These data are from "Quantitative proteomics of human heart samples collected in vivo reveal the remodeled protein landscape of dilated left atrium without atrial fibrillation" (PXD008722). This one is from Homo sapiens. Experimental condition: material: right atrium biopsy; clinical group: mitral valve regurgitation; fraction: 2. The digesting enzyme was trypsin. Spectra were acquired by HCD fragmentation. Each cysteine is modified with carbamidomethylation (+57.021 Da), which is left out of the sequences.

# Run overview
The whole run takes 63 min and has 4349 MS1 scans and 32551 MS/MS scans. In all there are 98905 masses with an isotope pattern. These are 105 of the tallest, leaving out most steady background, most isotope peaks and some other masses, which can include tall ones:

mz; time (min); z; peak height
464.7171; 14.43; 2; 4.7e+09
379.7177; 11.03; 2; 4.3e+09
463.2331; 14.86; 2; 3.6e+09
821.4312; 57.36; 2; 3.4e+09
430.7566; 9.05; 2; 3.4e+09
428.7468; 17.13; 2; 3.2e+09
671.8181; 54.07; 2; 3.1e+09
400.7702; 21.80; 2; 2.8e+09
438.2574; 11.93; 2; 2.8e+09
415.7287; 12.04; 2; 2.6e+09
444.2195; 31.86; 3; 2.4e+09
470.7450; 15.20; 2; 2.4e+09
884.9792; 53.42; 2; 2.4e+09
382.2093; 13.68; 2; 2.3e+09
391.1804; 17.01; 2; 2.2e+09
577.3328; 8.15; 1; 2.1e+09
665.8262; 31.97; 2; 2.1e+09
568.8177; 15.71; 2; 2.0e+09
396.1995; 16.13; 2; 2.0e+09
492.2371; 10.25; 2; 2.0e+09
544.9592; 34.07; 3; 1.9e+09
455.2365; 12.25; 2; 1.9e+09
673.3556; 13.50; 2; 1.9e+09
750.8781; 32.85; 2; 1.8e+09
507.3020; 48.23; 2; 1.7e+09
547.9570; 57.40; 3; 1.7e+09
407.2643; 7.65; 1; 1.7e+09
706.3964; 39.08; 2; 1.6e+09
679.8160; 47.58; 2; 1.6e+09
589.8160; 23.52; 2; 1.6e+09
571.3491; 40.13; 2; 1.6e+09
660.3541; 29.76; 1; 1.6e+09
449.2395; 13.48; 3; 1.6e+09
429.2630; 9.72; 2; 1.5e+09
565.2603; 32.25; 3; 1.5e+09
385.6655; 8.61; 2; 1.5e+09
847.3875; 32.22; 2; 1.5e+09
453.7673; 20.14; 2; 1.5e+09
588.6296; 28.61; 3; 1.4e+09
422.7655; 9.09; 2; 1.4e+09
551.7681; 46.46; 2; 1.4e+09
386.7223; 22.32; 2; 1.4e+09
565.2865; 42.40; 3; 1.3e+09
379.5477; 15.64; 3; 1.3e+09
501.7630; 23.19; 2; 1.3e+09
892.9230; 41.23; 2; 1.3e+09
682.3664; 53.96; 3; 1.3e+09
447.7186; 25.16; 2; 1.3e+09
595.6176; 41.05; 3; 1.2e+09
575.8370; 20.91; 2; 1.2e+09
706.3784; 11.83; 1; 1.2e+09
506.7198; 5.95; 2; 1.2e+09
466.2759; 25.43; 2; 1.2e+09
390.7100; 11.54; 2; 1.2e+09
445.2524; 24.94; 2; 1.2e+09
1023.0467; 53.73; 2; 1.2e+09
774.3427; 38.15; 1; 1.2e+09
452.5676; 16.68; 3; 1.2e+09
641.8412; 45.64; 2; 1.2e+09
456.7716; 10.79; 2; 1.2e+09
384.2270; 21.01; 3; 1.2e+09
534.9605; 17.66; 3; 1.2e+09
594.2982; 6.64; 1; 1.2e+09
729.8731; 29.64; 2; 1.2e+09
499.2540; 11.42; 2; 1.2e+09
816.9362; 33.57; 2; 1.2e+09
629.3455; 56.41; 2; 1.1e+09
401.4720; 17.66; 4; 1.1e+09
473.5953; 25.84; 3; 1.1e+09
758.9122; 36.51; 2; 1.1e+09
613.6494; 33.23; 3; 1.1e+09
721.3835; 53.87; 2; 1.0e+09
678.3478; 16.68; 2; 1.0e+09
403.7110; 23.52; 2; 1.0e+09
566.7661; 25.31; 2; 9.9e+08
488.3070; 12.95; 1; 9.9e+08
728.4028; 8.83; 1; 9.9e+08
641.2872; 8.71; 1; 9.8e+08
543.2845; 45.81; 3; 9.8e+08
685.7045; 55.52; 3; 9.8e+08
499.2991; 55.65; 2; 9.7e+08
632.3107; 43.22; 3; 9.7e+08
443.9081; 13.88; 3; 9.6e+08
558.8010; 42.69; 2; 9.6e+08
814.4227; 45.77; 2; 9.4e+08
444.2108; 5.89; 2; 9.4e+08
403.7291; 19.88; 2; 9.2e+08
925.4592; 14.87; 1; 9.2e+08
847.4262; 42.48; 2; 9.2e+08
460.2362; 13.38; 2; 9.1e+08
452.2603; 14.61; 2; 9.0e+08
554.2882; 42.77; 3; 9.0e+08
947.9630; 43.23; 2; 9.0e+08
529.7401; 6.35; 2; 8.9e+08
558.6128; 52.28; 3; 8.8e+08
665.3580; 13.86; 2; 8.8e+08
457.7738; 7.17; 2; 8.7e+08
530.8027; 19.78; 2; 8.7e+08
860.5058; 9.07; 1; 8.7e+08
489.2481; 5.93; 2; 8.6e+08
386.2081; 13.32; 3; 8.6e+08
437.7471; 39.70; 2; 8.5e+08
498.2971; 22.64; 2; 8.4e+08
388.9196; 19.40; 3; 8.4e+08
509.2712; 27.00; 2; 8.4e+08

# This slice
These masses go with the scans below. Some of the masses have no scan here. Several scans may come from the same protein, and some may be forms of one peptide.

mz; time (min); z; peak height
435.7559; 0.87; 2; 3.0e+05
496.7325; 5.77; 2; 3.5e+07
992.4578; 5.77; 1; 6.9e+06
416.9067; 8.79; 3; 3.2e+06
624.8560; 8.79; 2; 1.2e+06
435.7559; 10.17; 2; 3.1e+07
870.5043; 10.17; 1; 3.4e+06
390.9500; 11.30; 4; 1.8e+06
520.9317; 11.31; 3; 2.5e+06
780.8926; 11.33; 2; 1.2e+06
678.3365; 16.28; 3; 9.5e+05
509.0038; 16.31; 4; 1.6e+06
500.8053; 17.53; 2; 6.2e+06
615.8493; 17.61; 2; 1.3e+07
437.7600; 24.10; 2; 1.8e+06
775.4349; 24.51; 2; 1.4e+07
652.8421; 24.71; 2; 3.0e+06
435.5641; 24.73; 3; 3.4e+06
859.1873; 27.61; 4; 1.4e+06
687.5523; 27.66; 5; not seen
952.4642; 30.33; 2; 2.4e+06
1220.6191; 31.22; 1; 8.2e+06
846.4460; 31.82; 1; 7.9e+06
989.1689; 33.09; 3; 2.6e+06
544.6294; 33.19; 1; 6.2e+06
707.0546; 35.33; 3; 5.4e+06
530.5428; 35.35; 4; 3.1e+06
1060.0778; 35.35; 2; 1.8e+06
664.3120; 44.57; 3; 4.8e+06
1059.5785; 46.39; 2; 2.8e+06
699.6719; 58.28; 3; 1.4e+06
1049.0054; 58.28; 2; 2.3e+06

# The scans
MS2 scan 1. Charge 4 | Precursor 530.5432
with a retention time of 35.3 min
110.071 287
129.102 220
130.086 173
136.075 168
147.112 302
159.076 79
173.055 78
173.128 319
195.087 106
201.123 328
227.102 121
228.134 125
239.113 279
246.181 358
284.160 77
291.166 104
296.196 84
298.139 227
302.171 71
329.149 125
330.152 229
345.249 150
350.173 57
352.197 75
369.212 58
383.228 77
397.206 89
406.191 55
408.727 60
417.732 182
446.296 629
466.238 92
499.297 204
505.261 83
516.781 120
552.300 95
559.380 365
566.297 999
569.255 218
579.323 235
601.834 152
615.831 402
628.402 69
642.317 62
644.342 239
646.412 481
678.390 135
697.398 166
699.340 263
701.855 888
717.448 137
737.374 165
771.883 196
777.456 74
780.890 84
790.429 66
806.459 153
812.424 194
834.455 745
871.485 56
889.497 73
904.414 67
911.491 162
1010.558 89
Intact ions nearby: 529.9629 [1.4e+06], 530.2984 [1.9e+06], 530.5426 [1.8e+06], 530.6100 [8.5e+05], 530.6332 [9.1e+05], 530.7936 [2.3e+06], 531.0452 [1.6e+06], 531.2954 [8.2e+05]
First choice: GRVSVPTHPEAVGDASLTVVK (prob. 99%)
Ions assigned: 147.112 (y1) | 246.181 (y2) | 345.249 (y3) | 173.128 (y3^2+) | 446.296 (y4) | 559.380 (y5) | 646.412 (y6) | 717.448 (y7) | 889.497 (y9) | 499.297 (b5) | 697.398 (b7) | 834.455 (b8) | 417.732 (b8^2+) | 566.297 (b11^2+) | 615.831 (b12^2+) | 644.342 (b13^2+) | 701.855 (b14^2+) | 737.374 (b15^2+) | 780.890 (b16^2+) | 129.102 (y1-H2O) | 130.086 (y1-NH3) | 628.402 (y6-H2O) | 871.485 (y9-H2O) | 579.323 (b6-NH3) | 408.727 (b8-H2O^2+) | 771.883 (b16-H2O^2+) | 806.459 (a8) | 159.076 (internal AS) | 173.055 (internal GD) | 201.123 (internal SL) | 227.102 (internal PE) | 228.134 (internal AVG) | 239.113 (internal TH) | 284.160 (internal SVP) | 298.139 (internal PEA) | 302.171 (internal SLT) | 383.228 (internal VSVP) | 397.206 (internal PEAV) | 569.255 (internal PEAVGD) | 110.071 (Imm-H)

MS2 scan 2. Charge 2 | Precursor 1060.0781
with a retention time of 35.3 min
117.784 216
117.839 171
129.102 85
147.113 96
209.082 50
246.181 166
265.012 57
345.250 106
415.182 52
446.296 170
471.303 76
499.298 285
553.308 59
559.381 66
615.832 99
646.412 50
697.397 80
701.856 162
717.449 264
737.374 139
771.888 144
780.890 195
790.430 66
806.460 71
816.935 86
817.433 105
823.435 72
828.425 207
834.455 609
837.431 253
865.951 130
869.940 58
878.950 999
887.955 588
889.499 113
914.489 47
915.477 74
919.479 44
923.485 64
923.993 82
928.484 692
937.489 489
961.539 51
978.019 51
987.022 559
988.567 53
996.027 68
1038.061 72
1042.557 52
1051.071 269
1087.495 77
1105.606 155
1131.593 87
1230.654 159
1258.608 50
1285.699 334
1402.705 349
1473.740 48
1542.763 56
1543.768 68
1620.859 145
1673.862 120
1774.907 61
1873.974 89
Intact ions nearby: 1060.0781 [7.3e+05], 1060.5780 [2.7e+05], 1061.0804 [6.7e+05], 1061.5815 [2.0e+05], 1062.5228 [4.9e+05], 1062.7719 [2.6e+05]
The same neutral mass as scan 1, in a different charge state and at about the same time. Recurring here: that scan's y1, y2, y3, y4, y5, y6, y7 and y9.
First choice: GRVSVPTHPEAVGDASLTVVK (prob. 99%)
Ions assigned: 147.113 (y1) | 246.181 (y2) | 345.250 (y3) | 446.296 (y4) | 559.381 (y5) | 646.412 (y6) | 717.449 (y7) | 889.499 (y9) | 988.567 (y10) | 1285.699 (y13) | 1620.859 (y16) | 499.298 (b5) | 697.397 (b7) | 834.455 (b8) | 1131.593 (b11) | 1230.654 (b12) | 615.832 (b12^2+) | 1402.705 (b14) | 701.856 (b14^2+) | 1473.740 (b15) | 737.374 (b15^2+) | 780.890 (b16^2+) | 1673.862 (b17) | 837.431 (b17^2+) | 1774.907 (b18) | 887.955 (b18^2+) | 1873.974 (b19) | 937.489 (b19^2+) | 987.022 (b20^2+) | 129.102 (y1-H2O) | 817.433 (b8-NH3) | 914.489 (b9-NH3) | 1542.763 (b16-H2O) | 771.888 (b16-H2O^2+) | 828.425 (b17-H2O^2+) | 878.950 (b18-H2O^2+) | 928.484 (b19-H2O^2+) | 978.019 (b20-H2O^2+) | 471.303 (a5) | 806.460 (a8) | 1051.071 (prec-H2O^2+) | 1543.768 (b16-H2O isotope)

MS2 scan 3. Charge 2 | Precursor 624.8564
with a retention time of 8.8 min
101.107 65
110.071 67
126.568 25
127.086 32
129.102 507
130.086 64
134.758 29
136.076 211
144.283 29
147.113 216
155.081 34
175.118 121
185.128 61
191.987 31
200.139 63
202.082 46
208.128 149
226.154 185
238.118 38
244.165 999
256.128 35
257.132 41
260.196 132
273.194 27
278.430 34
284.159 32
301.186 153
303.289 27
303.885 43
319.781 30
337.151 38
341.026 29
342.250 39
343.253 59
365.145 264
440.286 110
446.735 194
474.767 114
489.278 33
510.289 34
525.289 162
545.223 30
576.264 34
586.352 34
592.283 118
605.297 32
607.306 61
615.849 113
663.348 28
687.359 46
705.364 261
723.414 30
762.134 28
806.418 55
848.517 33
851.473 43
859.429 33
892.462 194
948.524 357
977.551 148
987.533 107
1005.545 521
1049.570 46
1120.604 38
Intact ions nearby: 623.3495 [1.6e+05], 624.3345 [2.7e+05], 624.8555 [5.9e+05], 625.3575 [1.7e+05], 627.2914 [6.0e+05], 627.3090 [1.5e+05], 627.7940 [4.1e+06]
First choice: KATPGAHTGAIPK (prob. 99%)
Ions assigned: 147.113 (y1) | 244.165 (y2) | 586.352 (y6) | 723.414 (y7) | 851.473 (y9) | 948.524 (y10) | 474.767 (y10^2+) | 1049.570 (y11) | 525.289 (y11^2+) | 1120.604 (y12) | 200.139 (b2) | 301.186 (b3) | 892.462 (b10) | 446.735 (b10^2+) | 1005.545 (b11) | 129.102 (y1-H2O) | 130.086 (y1-NH3) | 226.154 (y2-H2O) | 284.159 (b3-NH3) | 987.533 (b11-H2O) | 101.107 (a1) | 273.194 (a3) | 977.551 (a11) | 615.849 (prec-H2O^2+) | 127.086 (internal PG-CO) | 155.081 (internal PG) | 185.128 (internal AI) | 238.118 (internal TPG-H2O) | 256.128 (internal TPG) | 110.071 (Imm-H)

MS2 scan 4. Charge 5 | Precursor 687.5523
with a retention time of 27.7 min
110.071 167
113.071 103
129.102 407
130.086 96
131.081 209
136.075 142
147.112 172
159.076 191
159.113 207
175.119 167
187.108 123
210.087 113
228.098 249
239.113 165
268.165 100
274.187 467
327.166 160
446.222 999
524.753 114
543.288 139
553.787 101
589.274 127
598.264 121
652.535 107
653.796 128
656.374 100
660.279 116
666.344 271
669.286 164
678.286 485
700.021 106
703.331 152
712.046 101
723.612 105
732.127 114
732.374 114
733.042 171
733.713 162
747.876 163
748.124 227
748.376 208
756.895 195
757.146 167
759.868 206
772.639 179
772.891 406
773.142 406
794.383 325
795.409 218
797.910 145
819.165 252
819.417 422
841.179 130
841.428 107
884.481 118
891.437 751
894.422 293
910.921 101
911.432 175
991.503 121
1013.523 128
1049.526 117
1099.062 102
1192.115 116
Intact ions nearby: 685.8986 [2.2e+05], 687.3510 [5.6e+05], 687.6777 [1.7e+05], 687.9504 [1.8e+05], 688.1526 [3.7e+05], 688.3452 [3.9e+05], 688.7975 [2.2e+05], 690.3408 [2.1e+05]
First choice: ASSVVVSGTPIRRPMGQM[Oxidation]KPDDSKPPVYGACK selected as M+2 (prob. 35%); else ASSVVVSGTPIRRPM[Oxidation]GQMKPDDSKPPVYGACK selected as M+2 (prob. 20%); else none of these (prob. 45%)
The site of the modification is ambiguous.
Ions assigned (first sequence): 147.112 (y1) | 598.264 (y5) | 794.383 (y7) | 891.437 (y8) | 446.222 (y8^2+) | 553.787 (y10^2+) | 159.076 (b2) | 129.102 (y1-H2O) | 130.086 (y1-NH3) | 228.098 (b3-H2O) | 327.166 (b4-H2O) | 131.081 (a2) | 136.075 (Imm-Y)

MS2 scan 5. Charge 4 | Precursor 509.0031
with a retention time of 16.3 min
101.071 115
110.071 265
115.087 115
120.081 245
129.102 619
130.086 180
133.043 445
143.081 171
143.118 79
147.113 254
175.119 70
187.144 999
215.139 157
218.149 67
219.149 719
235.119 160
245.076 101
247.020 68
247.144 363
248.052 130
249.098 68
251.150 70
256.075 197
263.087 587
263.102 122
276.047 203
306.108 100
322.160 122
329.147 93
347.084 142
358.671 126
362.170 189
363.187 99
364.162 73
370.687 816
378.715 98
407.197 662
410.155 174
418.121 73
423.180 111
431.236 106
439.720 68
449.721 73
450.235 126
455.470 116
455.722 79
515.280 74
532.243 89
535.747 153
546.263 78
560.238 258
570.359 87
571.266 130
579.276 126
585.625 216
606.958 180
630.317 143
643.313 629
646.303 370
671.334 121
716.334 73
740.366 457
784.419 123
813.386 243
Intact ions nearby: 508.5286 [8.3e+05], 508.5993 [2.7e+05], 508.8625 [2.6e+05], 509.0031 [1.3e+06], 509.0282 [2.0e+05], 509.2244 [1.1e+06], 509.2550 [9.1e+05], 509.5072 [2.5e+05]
First choice: TLPGMHHPIQM[Oxidation]KPADSEK (prob. 85%); else none of these (prob. 15%)
Ions assigned: 147.113 (y1) | 363.187 (y3) | 646.303 (y6) | 606.958 (y16^3+) | 455.470 (y16^4+) | 215.139 (b2) | 129.102 (y1-H2O) | 130.086 (y1-NH3) | 187.144 (a2) | 101.071 (Imm-Q) | 110.071 (Imm-H) | 455.722 (y16^4+ isotope)

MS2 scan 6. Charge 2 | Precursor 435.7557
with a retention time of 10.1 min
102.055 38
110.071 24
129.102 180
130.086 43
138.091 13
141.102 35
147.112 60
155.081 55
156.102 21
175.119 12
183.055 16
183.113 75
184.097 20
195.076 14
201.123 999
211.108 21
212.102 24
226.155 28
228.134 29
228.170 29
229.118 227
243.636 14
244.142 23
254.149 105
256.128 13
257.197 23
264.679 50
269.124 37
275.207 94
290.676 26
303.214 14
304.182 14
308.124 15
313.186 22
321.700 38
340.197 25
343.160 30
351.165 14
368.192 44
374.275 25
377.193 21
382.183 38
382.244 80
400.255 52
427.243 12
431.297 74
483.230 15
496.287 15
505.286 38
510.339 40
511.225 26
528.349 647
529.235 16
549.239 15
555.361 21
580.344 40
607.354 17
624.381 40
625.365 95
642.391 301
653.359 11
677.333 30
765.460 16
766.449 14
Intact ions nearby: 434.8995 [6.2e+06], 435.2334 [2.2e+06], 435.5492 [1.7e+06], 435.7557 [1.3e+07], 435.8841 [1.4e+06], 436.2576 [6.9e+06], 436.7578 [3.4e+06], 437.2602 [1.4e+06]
First choice: DLNPGVKK (prob. 99%)
Ions assigned: 147.112 (y1) | 275.207 (y2) | 374.275 (y3) | 431.297 (y4) | 528.349 (y5) | 264.679 (y5^2+) | 642.391 (y6) | 321.700 (y6^2+) | 229.118 (b2) | 343.160 (b3) | 129.102 (y1-H2O) | 130.086 (y1-NH3) | 257.197 (y2-H2O) | 625.365 (y6-NH3) | 313.186 (y6-NH3^2+) | 211.108 (b2-H2O) | 201.123 (a2) | 427.243 (prec-NH3^2+) | 155.081 (internal PG) | 212.102 (internal NP) | 228.134 (internal LN) | 228.170 (internal VK) | 254.149 (internal PGV) | 269.124 (internal NPG) | 368.192 (internal NPGV) | 382.244 (internal PGVK)

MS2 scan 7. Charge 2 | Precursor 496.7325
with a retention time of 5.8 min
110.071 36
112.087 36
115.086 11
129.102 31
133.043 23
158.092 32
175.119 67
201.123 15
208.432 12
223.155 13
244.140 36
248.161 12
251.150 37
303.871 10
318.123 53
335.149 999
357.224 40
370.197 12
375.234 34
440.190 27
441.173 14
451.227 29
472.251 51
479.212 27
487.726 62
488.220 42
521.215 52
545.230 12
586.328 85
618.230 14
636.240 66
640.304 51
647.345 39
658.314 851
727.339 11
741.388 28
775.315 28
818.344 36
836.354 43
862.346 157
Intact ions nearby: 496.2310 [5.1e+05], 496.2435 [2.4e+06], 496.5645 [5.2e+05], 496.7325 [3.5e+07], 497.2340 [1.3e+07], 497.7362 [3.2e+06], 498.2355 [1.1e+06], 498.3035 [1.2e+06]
First choice: ISRDADCR (prob. 99%)
Ions assigned: 175.119 (y1) | 335.149 (y2) | 521.215 (y4) | 636.240 (y5) | 440.190 (y7^2+) | 201.123 (b2) | 357.224 (b3) | 472.251 (b4) | 658.314 (b6) | 818.344 (b7) | 158.092 (y1-NH3) | 318.123 (y2-NH3) | 618.230 (y5-H2O) | 775.315 (y6-NH3) | 862.346 (y7-NH3) | 640.304 (b6-H2O) | 487.726 (prec-H2O^2+) | 488.220 (prec-NH3^2+) | 244.140 (internal SR) | 112.087 (Imm-R-NH3) | 133.043 (Imm-C(cam))

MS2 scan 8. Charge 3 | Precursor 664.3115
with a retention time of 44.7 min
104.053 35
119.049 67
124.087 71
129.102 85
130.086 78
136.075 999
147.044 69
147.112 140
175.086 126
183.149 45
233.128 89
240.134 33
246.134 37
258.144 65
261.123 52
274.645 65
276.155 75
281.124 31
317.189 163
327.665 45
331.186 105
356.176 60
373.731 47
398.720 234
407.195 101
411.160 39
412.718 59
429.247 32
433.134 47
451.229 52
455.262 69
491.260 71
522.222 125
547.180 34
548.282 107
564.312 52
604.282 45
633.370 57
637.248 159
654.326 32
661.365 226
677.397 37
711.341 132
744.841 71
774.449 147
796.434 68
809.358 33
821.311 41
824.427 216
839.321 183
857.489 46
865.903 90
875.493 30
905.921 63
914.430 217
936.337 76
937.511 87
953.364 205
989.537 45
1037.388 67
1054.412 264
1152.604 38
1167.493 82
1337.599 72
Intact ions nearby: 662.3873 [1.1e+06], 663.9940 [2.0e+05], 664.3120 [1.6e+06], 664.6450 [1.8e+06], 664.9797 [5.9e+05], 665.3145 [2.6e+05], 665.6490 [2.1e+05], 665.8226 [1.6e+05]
First choice: not identified

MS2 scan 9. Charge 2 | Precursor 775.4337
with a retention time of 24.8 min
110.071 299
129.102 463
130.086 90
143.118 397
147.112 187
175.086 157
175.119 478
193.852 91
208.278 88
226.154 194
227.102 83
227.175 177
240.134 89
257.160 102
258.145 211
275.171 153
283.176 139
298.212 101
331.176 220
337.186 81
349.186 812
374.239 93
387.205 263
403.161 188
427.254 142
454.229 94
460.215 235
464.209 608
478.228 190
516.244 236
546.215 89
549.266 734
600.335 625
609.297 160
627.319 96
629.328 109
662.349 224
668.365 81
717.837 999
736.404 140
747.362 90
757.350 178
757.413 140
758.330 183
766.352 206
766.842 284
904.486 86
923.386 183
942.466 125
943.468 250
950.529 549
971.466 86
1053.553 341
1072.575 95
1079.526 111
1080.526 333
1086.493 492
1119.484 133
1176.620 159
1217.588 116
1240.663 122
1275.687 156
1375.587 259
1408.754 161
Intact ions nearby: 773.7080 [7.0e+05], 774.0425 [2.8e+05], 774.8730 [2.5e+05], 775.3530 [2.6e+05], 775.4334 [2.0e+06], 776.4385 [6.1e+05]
First choice: ITGPKPLQDPEVQK (prob. 90%)
Ions assigned: 147.112 (y1) | 275.171 (y2) | 374.239 (y3) | 600.335 (y5) | 1053.553 (y9) | 668.365 (y12^2+) | 950.529 (b9) | 1176.620 (b11) | 1275.687 (b12) | 129.102 (y1-H2O) | 130.086 (y1-NH3) | 257.160 (y2-H2O) | 258.145 (y2-NH3)

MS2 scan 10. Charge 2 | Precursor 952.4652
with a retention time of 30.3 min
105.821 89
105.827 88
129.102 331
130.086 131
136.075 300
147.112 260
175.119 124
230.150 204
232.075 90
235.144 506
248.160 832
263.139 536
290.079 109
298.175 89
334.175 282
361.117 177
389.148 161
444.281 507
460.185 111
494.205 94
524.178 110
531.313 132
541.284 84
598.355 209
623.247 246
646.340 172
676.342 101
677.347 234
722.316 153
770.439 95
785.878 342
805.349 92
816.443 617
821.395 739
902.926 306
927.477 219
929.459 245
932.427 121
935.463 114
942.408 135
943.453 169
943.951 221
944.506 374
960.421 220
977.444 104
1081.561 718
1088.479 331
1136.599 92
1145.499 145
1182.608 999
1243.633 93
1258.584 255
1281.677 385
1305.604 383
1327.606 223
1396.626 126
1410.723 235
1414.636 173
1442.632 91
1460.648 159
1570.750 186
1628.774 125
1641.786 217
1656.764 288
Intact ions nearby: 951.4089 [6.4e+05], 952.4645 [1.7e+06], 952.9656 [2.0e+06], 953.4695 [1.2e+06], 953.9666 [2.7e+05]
First choice: VYACEVTHQGLS[Formyl]SPVTK (prob. 75%); else VYACEVTHQGLSS[Formyl]PVTK (prob. 15%)
The site of the modification is ambiguous.
Ions assigned (first sequence): 147.112 (y1) | 248.160 (y2) | 444.281 (y4) | 531.313 (y5) | 646.340 (y6) | 816.443 (y8) | 944.506 (y9) | 1081.561 (y10) | 541.284 (y10^2+) | 1182.608 (y11) | 1281.677 (y12) | 1410.723 (y13) | 1570.750 (y14) | 785.878 (y14^2+) | 1641.786 (y15) | 821.395 (y15^2+) | 902.926 (y16^2+) | 263.139 (b2) | 334.175 (b3) | 494.205 (b4) | 623.247 (b5) | 722.316 (b6) | 960.421 (b8) | 1088.479 (b9) | 1145.499 (b10) | 1258.584 (b11) | 1460.648 (b13) | 1656.764 (b15) | 129.102 (y1-H2O) | 130.086 (y1-NH3) | 230.150 (y2-H2O) | 927.477 (y9-NH3) | 805.349 (b7-H2O) | 942.408 (b8-H2O) | 1442.632 (b13-H2O) | 235.144 (a2) | 932.427 (a8) | 1628.774 (a15) | 943.453 (prec-H2O^2+) | 943.951 (prec-NH3^2+) | 232.075 (internal AC) | 290.079 (internal CE) | 298.175 (internal PVT) | 361.117 (internal ACE) | 389.148 (internal CEV) | 460.185 (internal ACEV) | 524.178 (internal YACE) | 136.075 (Imm-Y)

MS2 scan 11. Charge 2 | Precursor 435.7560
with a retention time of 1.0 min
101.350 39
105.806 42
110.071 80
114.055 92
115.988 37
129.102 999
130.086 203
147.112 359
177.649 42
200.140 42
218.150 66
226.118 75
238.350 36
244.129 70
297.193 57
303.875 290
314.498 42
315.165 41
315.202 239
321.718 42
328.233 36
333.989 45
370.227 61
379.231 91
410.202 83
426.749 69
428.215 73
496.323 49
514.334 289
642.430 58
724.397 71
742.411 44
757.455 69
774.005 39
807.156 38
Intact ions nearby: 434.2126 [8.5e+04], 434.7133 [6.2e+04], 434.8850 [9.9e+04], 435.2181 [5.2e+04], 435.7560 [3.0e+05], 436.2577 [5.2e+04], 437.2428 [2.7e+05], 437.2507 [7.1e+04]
First choice: [Acetyl]-ADKAKPAK (prob. 99%)
Ions assigned: 147.112 (y1) | 218.150 (y2) | 315.202 (y3) | 514.334 (y5) | 642.430 (y6) | 321.718 (y6^2+) | 757.455 (y7) | 379.231 (y7^2+) | 114.055 (b1) | 428.215 (b4) | 724.397 (b7) | 129.102 (y1-H2O) | 130.086 (y1-NH3) | 200.140 (y2-H2O) | 297.193 (y3-H2O) | 370.227 (y7-H2O^2+) | 410.202 (b4-H2O) | 426.749 (prec-H2O^2+) | 244.129 (internal DK) | 315.165 (internal DKA) | 328.233 (internal KAK)

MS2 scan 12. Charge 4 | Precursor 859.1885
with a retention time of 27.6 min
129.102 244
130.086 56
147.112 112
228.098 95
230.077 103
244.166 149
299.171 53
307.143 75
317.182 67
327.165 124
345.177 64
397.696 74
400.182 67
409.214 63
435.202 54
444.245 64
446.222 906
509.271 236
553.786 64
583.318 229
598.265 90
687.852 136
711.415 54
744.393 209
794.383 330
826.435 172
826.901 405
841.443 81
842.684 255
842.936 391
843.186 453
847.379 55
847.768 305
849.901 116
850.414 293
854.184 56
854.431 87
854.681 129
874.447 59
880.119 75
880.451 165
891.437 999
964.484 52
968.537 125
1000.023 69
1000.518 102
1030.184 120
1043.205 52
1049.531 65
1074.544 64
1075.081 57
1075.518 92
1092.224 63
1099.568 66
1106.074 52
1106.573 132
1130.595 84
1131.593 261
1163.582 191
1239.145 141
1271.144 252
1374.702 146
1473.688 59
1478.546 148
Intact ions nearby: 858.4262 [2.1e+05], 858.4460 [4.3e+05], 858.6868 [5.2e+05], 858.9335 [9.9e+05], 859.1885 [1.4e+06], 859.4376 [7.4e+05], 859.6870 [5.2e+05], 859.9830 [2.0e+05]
First choice: ASSVVVSGTPIRRPMGQM[Oxidation]KPDDSKPPVYGACK selected as M+2 (prob. 55%); else ASSVVVSGTPIRRPM[Oxidation]GQMKPDDSKPPVYGACK selected as M+2 (prob. 30%); else none of these (prob. 15%)
The site of the modification is ambiguous.
Ions assigned (first sequence): 147.112 (y1) | 307.143 (y2) | 435.202 (y4) | 598.265 (y5) | 794.383 (y7) | 397.696 (y7^2+) | 891.437 (y8) | 446.222 (y8^2+) | 1106.573 (y10) | 553.786 (y10^2+) | 345.177 (b4) | 444.245 (b5) | 1000.023 (b19^2+) | 1106.074 (b21^2+) | 1163.582 (b22^2+) | 1271.144 (b24^2+) | 847.768 (b24^3+) | 880.119 (b25^3+) | 129.102 (y1-H2O) | 130.086 (y1-NH3) | 228.098 (b3-H2O) | 327.165 (b4-H2O) | 317.182 (a4) | 842.684 (prec-CH4SO^4+) | 854.184 (prec-H2O^4+) | 854.431 (prec-NH3^4+) | 842.936 (prec-CH4SO^4+ isotope) | 843.186 (prec-CH4SO^4+ 2nd isotope) | 854.681 (prec-NH3^4+ isotope) | 880.451 (b25^3+ isotope) | 1000.518 (b19^2+ isotope)

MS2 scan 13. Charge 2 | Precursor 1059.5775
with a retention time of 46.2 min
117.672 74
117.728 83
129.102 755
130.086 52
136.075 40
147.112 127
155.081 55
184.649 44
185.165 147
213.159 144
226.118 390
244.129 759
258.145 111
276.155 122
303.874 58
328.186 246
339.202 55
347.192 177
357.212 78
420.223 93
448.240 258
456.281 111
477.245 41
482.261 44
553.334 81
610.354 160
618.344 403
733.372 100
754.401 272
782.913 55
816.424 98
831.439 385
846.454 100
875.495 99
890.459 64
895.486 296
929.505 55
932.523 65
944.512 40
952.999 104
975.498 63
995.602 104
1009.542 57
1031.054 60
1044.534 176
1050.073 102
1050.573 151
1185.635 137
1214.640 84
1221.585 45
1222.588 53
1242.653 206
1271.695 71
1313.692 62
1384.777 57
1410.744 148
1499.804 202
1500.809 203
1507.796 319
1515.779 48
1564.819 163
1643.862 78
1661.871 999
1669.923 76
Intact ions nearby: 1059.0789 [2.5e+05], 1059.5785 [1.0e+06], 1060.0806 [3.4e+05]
First choice: no peptide assigned

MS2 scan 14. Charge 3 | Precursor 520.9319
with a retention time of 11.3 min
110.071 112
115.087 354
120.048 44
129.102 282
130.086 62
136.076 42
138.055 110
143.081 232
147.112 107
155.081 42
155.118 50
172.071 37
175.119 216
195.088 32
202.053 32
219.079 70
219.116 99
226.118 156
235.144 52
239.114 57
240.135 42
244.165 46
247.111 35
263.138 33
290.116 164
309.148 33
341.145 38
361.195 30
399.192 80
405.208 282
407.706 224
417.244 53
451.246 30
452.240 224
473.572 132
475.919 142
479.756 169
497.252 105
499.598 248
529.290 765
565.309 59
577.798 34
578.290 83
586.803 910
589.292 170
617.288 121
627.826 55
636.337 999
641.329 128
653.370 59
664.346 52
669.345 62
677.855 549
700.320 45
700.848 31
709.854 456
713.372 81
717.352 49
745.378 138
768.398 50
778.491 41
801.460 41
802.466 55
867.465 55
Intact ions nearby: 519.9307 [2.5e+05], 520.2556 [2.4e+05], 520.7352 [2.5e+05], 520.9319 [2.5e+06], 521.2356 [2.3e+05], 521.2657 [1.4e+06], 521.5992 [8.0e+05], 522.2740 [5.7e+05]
First choice: AAM[Oxidation]VDVGRKPDTER (prob. 99%)
Ions assigned: 175.119 (y1) | 405.208 (y3) | 617.288 (y5) | 309.148 (y5^2+) | 745.378 (y6) | 451.246 (y7^2+) | 479.756 (y8^2+) | 529.290 (y9^2+) | 586.803 (y10^2+) | 636.337 (y11^2+) | 709.854 (y12^2+) | 473.572 (y12^3+) | 497.252 (y13^3+) | 143.081 (b2) | 290.116 (b3) | 577.798 (y10-H2O^2+) | 578.290 (y10-NH3^2+) | 627.826 (y11-NH3^2+) | 677.855 (y12-CH4SO^2+) | 700.848 (y12-H2O^2+) | 226.118 (b3-CH4SO) | 115.087 (a2) | 499.598 (prec-CH4SO^3+) | 219.079 (internal AM[Oxidation]) | 219.116 (internal M[Oxidation]V-CO) | 247.111 (internal M[Oxidation]V)

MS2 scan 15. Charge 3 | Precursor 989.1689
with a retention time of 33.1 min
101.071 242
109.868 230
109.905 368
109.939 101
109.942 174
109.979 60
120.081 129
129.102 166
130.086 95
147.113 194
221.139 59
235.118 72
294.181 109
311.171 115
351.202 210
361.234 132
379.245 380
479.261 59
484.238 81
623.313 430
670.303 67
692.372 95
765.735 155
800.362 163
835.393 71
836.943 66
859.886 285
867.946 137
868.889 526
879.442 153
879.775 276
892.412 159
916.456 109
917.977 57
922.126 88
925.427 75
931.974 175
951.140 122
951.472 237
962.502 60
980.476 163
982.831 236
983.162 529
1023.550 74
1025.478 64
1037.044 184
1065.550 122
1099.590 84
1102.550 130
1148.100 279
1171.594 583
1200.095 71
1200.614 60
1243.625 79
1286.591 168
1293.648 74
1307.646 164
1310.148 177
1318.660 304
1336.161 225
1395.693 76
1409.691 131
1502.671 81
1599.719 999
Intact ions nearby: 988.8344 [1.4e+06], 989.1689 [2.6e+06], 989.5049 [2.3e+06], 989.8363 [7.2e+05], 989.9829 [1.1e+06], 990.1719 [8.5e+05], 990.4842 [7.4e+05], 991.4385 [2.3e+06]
First choice: ISQPEDSRQPNNVIRQPLGPDGSQGFK selected as M+1 (prob. 99%)
Ions assigned: 147.113 (y1) | 294.181 (y2) | 351.202 (y3) | 479.261 (y4) | 623.313 (y6) | 835.393 (y8) | 892.412 (y9) | 1102.550 (y11) | 962.502 (y18^2+) | 1148.100 (y21^2+) | 1318.660 (y24^2+) | 879.442 (y24^3+) | 922.126 (y25^3+) | 951.140 (y26^3+) | 670.303 (b6) | 867.946 (b15^2+) | 931.974 (b16^2+) | 1037.044 (b18^2+) | 1065.550 (b19^2+) | 1171.594 (b21^2+) | 1200.095 (b22^2+) | 1243.625 (b23^2+) | 1307.646 (b24^2+) | 1336.161 (b25^2+) | 1409.691 (b26^2+) | 129.102 (y1-H2O) | 130.086 (y1-NH3) | 1310.148 (y24-NH3^2+) | 311.171 (b3-H2O) | 982.831 (prec-H2O^3+) | 983.162 (prec-NH3^3+) | 101.071 (Imm-Q) | 120.081 (Imm-F) | 879.775 (y24^3+ isotope) | 951.472 (y26^3+ isotope)

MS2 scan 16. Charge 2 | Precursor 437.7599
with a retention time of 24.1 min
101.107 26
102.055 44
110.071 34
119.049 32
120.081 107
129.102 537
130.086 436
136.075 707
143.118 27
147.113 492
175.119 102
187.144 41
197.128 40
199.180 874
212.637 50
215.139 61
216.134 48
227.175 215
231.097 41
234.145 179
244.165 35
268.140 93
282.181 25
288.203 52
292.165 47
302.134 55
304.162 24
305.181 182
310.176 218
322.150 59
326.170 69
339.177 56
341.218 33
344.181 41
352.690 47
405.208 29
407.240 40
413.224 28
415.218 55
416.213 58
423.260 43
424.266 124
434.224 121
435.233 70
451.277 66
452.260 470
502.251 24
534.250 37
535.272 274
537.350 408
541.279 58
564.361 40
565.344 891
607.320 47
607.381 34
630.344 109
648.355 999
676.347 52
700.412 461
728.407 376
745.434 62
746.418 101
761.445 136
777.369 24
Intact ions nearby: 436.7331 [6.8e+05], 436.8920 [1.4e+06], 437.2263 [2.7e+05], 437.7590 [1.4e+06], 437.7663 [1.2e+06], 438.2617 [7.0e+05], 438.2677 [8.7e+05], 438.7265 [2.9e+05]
First choice: [Gln->pyro-Glu]-QRAILYK (prob. 98%)
Ions assigned: 147.113 (y1) | 310.176 (y2) | 423.260 (y3) | 607.381 (y5) | 268.140 (b2) | 339.177 (b3) | 452.260 (b4) | 565.344 (b5) | 728.407 (b6) | 129.102 (y1-H2O) | 130.086 (y1-NH3) | 292.165 (y2-H2O) | 322.150 (b3-NH3) | 435.233 (b4-NH3) | 424.266 (a4) | 537.350 (a5) | 700.412 (a6) | 101.107 (Imm-K) | 136.075 (Imm-Y)

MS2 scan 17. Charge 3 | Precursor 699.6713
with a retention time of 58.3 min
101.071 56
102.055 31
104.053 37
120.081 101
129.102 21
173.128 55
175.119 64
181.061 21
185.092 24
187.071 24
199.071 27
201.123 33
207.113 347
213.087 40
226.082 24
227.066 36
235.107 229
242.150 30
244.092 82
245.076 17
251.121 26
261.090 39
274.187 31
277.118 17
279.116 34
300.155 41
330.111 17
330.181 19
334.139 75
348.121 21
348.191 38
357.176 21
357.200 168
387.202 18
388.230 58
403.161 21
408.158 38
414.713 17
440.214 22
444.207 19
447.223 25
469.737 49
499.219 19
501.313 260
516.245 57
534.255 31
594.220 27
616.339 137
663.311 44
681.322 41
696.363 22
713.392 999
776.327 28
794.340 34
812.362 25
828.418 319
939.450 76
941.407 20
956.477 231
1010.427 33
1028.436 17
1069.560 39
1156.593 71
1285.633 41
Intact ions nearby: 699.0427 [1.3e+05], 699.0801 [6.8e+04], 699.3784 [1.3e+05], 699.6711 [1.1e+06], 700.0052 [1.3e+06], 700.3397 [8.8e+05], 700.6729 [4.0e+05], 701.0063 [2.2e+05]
First choice: SFIGEFMESLQDPDLNVR (prob. 99%)
Ions assigned: 175.119 (y1) | 274.187 (y2) | 388.230 (y3) | 501.313 (y4) | 616.339 (y5) | 713.392 (y6) | 357.200 (y6^2+) | 828.418 (y7) | 414.713 (y7^2+) | 956.477 (y8) | 1069.560 (y9) | 1156.593 (y10) | 1285.633 (y11) | 235.107 (b2) | 348.191 (b3) | 534.255 (b5) | 681.322 (b6) | 812.362 (b7) | 941.407 (b8) | 1028.436 (b9) | 696.363 (y6-NH3) | 939.450 (y8-NH3) | 469.737 (y8-H2O^2+) | 330.181 (b3-H2O) | 387.202 (b4-H2O) | 516.245 (b5-H2O) | 663.311 (b6-H2O) | 1010.427 (b9-H2O) | 207.113 (a2) | 173.128 (internal SL-CO) | 185.092 (internal DP-CO) | 187.071 (internal GE) | 201.123 (internal SL) | 213.087 (internal DP) | 242.150 (internal LQ) | 244.092 (internal QD) | 251.121 (internal FM-CO) | 261.090 (internal ME) | 277.118 (internal EF) | 279.116 (internal FM) | 300.155 (internal IGE) | 330.111 (internal MES-H2O) | 334.139 (internal GEF) | 348.121 (internal MES) | 357.176 (internal LQD) | 408.158 (internal EFM) | 440.214 (internal PDLN) | 444.207 (internal SLQD) | 447.223 (internal FIGE) | 101.071 (Imm-Q) | 102.055 (Imm-E) | 104.053 (Imm-M) | 120.081 (Imm-F)

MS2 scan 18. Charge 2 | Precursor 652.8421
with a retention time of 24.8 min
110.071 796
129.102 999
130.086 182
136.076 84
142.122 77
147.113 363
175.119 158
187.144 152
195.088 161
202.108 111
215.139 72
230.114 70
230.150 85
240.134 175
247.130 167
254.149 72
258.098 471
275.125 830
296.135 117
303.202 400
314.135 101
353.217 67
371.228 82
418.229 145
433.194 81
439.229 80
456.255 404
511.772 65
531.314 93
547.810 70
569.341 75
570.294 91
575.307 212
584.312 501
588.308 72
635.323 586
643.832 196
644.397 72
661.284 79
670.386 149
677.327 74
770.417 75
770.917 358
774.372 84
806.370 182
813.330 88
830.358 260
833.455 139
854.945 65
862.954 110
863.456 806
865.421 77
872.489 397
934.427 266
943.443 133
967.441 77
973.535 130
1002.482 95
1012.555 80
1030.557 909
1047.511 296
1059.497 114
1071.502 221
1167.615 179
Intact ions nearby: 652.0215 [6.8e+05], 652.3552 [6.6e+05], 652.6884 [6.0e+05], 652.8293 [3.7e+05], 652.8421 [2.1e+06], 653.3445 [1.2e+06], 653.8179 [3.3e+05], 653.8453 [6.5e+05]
First choice: HHGTPMLLDGVK (prob. 99%)
Ions assigned: 147.113 (y1) | 303.202 (y3) | 418.229 (y4) | 531.314 (y5) | 644.397 (y6) | 872.489 (y8) | 973.535 (y9) | 1030.557 (y10) | 1167.615 (y11) | 584.312 (y11^2+) | 275.125 (b2) | 433.194 (b4) | 661.284 (b6) | 774.372 (b7) | 1002.482 (b9) | 1059.497 (b10) | 129.102 (y1-H2O) | 130.086 (y1-NH3) | 1012.555 (y10-H2O) | 575.307 (y11-H2O^2+) | 314.135 (b3-H2O) | 247.130 (a2) | 643.832 (prec-H2O^2+) | 195.088 (internal HG) | 296.135 (internal HGT) | 570.294 (internal PMLLD) | 110.071 (Imm-H)
Another precursor seems to contribute: TKGQPREPQVYTLPPSR, charge 3, m/z 652.02; its peaks: 175.119 (y1) | 230.150 (b2) | 456.255 (y4) | 569.341 (y5) | 670.386 (y6) | 833.455 (y7)

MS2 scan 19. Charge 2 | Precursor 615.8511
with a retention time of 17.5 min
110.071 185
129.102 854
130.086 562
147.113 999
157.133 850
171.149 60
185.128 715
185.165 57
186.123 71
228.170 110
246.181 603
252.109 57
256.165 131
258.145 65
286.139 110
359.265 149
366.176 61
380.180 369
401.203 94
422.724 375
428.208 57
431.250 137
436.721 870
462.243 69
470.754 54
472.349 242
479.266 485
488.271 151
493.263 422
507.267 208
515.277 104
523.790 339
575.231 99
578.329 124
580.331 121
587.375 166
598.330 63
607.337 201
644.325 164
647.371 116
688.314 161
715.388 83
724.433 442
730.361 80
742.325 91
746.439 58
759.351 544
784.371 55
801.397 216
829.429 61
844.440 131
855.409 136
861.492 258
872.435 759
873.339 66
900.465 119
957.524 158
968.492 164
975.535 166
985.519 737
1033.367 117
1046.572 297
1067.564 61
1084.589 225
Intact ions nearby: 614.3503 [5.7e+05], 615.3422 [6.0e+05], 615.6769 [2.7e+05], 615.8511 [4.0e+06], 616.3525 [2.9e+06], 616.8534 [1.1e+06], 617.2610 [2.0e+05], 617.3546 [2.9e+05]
First choice: ALANHHDLLVK (prob. 99%)
Ions assigned: 147.113 (y1) | 246.181 (y2) | 359.265 (y3) | 472.349 (y4) | 587.375 (y5) | 724.433 (y6) | 861.492 (y7) | 431.250 (y7^2+) | 975.535 (y8) | 488.271 (y8^2+) | 1046.572 (y9) | 523.790 (y9^2+) | 580.331 (y10^2+) | 185.128 (b2) | 256.165 (b3) | 507.267 (b5) | 644.325 (b6) | 759.351 (b7) | 380.180 (b7^2+) | 872.435 (b8) | 436.721 (b8^2+) | 985.519 (b9) | 493.263 (b9^2+) | 1084.589 (b10) | 129.102 (y1-H2O) | 130.086 (y1-NH3) | 957.524 (y8-H2O) | 479.266 (y8-H2O^2+) | 515.277 (y9-NH3^2+) | 742.325 (b7-NH3) | 855.409 (b8-NH3) | 428.208 (b8-NH3^2+) | 968.492 (b9-NH3) | 1067.564 (b10-NH3) | 157.133 (a2) | 228.170 (a3) | 844.440 (a8) | 607.337 (prec-NH3^2+) | 252.109 (internal NH) | 366.176 (internal HDL) | 110.071 (Imm-H)

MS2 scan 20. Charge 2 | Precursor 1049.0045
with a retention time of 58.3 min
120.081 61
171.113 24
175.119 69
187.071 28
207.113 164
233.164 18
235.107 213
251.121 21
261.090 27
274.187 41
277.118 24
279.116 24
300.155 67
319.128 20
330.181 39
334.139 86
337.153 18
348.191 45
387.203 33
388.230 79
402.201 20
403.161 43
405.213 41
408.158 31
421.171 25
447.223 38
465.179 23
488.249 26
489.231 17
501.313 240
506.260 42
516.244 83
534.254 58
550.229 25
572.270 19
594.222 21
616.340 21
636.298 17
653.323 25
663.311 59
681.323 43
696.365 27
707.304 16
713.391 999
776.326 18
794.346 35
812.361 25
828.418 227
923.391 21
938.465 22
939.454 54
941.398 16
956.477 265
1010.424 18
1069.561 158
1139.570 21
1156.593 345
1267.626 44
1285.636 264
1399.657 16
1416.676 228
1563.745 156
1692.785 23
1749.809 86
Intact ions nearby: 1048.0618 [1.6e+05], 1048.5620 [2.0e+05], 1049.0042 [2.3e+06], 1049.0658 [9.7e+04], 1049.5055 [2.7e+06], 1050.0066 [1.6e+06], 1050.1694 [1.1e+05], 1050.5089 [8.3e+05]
The same neutral mass as scan 17, in a different charge state and at about the same time. Shared peaks include that scan's y4, y5, y6, y7, y8, y9, y10 and y11.
First choice: SFIGEFMESLQDPDLNVR (prob. 99%)
Ions assigned: 175.119 (y1) | 274.187 (y2) | 388.230 (y3) | 501.313 (y4) | 616.340 (y5) | 713.391 (y6) | 828.418 (y7) | 956.477 (y8) | 1069.561 (y9) | 1156.593 (y10) | 1285.636 (y11) | 1416.676 (y12) | 1563.745 (y13) | 1692.785 (y14) | 1749.809 (y15) | 235.107 (b2) | 348.191 (b3) | 405.213 (b4) | 534.254 (b5) | 681.323 (b6) | 812.361 (b7) | 941.398 (b8) | 696.365 (y6-NH3) | 938.465 (y8-H2O) | 939.454 (y8-NH3) | 1139.570 (y10-NH3) | 1267.626 (y11-H2O) | 1399.657 (y12-NH3) | 330.181 (b3-H2O) | 387.203 (b4-H2O) | 516.244 (b5-H2O) | 663.311 (b6-H2O) | 794.346 (b7-H2O) | 923.391 (b8-H2O) | 1010.424 (b9-H2O) | 207.113 (a2) | 506.260 (a5) | 653.323 (a6) | 171.113 (internal IG) | 187.071 (internal GE) | 251.121 (internal FM-CO) | 261.090 (internal ME) | 277.118 (internal EF) | 279.116 (internal FM) | 300.155 (internal IGE) | 334.139 (internal GEF) | 408.158 (internal EFM) | 447.223 (internal FIGE) | 465.179 (internal GEFM) | 120.081 (Imm-F)

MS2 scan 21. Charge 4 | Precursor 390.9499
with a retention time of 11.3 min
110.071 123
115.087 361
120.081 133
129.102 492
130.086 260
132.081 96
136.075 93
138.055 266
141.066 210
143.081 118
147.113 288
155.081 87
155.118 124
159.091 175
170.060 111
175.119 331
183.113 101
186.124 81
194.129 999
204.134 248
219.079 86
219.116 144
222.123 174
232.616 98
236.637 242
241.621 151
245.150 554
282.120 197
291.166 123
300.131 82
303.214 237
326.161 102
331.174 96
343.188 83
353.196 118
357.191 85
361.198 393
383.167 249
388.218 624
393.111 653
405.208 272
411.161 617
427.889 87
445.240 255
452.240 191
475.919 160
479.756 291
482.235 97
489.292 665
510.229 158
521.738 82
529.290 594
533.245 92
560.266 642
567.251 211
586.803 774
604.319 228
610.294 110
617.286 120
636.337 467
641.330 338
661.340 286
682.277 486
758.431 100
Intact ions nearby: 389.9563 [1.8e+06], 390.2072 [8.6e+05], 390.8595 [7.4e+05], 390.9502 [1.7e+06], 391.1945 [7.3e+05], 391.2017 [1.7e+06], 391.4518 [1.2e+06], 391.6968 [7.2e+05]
Same neutral mass as scan 14, at another charge and at about the same time. The peaks in common include scan 14's b2, y1, y3, y5, y8^2+, y9^2+, y10^2+ and y11^2+.
First choice: AAM[Oxidation]VDVGRKPDTER (prob. 99%)
Ions assigned: 175.119 (y1) | 405.208 (y3) | 617.286 (y5) | 479.756 (y8^2+) | 529.290 (y9^2+) | 353.196 (y9^3+) | 586.803 (y10^2+) | 636.337 (y11^2+) | 143.081 (b2) | 115.087 (a2)

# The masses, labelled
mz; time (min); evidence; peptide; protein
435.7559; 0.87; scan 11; [Acetyl]-ADKAKPAK; TPPP
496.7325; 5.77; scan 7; ISRDADCR; ECH1
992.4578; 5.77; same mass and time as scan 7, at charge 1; ISRDADCR; ECH1
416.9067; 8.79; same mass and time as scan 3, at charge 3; KATPGAHTGAIPK; ARMCX2
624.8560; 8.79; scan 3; KATPGAHTGAIPK; ARMCX2
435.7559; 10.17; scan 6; DLNPGVKK; LMCD1
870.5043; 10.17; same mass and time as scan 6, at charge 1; DLNPGVKK; LMCD1
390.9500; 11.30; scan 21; AAM[Oxidation]VDVGRKPDTER; MOCS1
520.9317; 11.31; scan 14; AAM[Oxidation]VDVGRKPDTER; MOCS1
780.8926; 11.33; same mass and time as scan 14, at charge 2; AAM[Oxidation]VDVGRKPDTER; MOCS1
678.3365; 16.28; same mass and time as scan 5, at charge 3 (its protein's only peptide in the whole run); TLPGMHHPIQM[Oxidation]KPADSEK; CELF2 (rests on one peptide)
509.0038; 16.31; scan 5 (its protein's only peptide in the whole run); TLPGMHHPIQM[Oxidation]KPADSEK; CELF2 (rests on one peptide)
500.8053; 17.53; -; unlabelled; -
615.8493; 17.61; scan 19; ALANHHDLLVK; ARMCX2
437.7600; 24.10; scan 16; [Gln->pyro-Glu]-QRAILYK; RPL7A
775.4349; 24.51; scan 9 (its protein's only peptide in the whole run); ITGPKPLQDPEVQK; ARHGEF11 (rests on one peptide)
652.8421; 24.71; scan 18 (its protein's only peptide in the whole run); HHGTPMLLDGVK; ADISSP (rests on one peptide)
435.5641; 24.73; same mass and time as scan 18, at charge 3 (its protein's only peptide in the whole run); HHGTPMLLDGVK; ADISSP (rests on one peptide)
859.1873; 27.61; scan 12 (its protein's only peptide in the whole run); ASSVVVSGTPIRRPMGQM[Oxidation]KPDDSKPPVYGACK selected as M+2 (site uncertain); FAH (rests on one peptide)
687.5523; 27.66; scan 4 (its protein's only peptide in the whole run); ASSVVVSGTPIRRPMGQM[Oxidation]KPDDSKPPVYGACK selected as M+2 (only a guess); FAH, if the peptide is right (rests on one peptide)
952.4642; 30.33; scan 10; VYACEVTHQGLS[Formyl]SPVTK (site uncertain); IGKC (or a close relative)
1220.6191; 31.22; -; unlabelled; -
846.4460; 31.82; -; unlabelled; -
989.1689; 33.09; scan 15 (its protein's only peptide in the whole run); ISQPEDSRQPNNVIRQPLGPDGSQGFK selected as M+1; SZRD1 (rests on one peptide)
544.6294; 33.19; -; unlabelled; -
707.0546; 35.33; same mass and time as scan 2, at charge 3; GRVSVPTHPEAVGDASLTVVK; VCAN
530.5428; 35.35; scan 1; GRVSVPTHPEAVGDASLTVVK; VCAN
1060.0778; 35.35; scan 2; GRVSVPTHPEAVGDASLTVVK; VCAN
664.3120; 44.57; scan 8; unlabelled; -
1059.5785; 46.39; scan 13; unlabelled; -
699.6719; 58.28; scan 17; SFIGEFMESLQDPDLNVR; CAND2
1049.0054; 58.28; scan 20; SFIGEFMESLQDPDLNVR; CAND2

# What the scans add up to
- Scans 3 and 19: 2 peptides of Armadillo repeat-containing X-linked protein 2 (ARMCX2, Q7L311). These scans cover residues 258-270 and 612-622 of its 632 residues.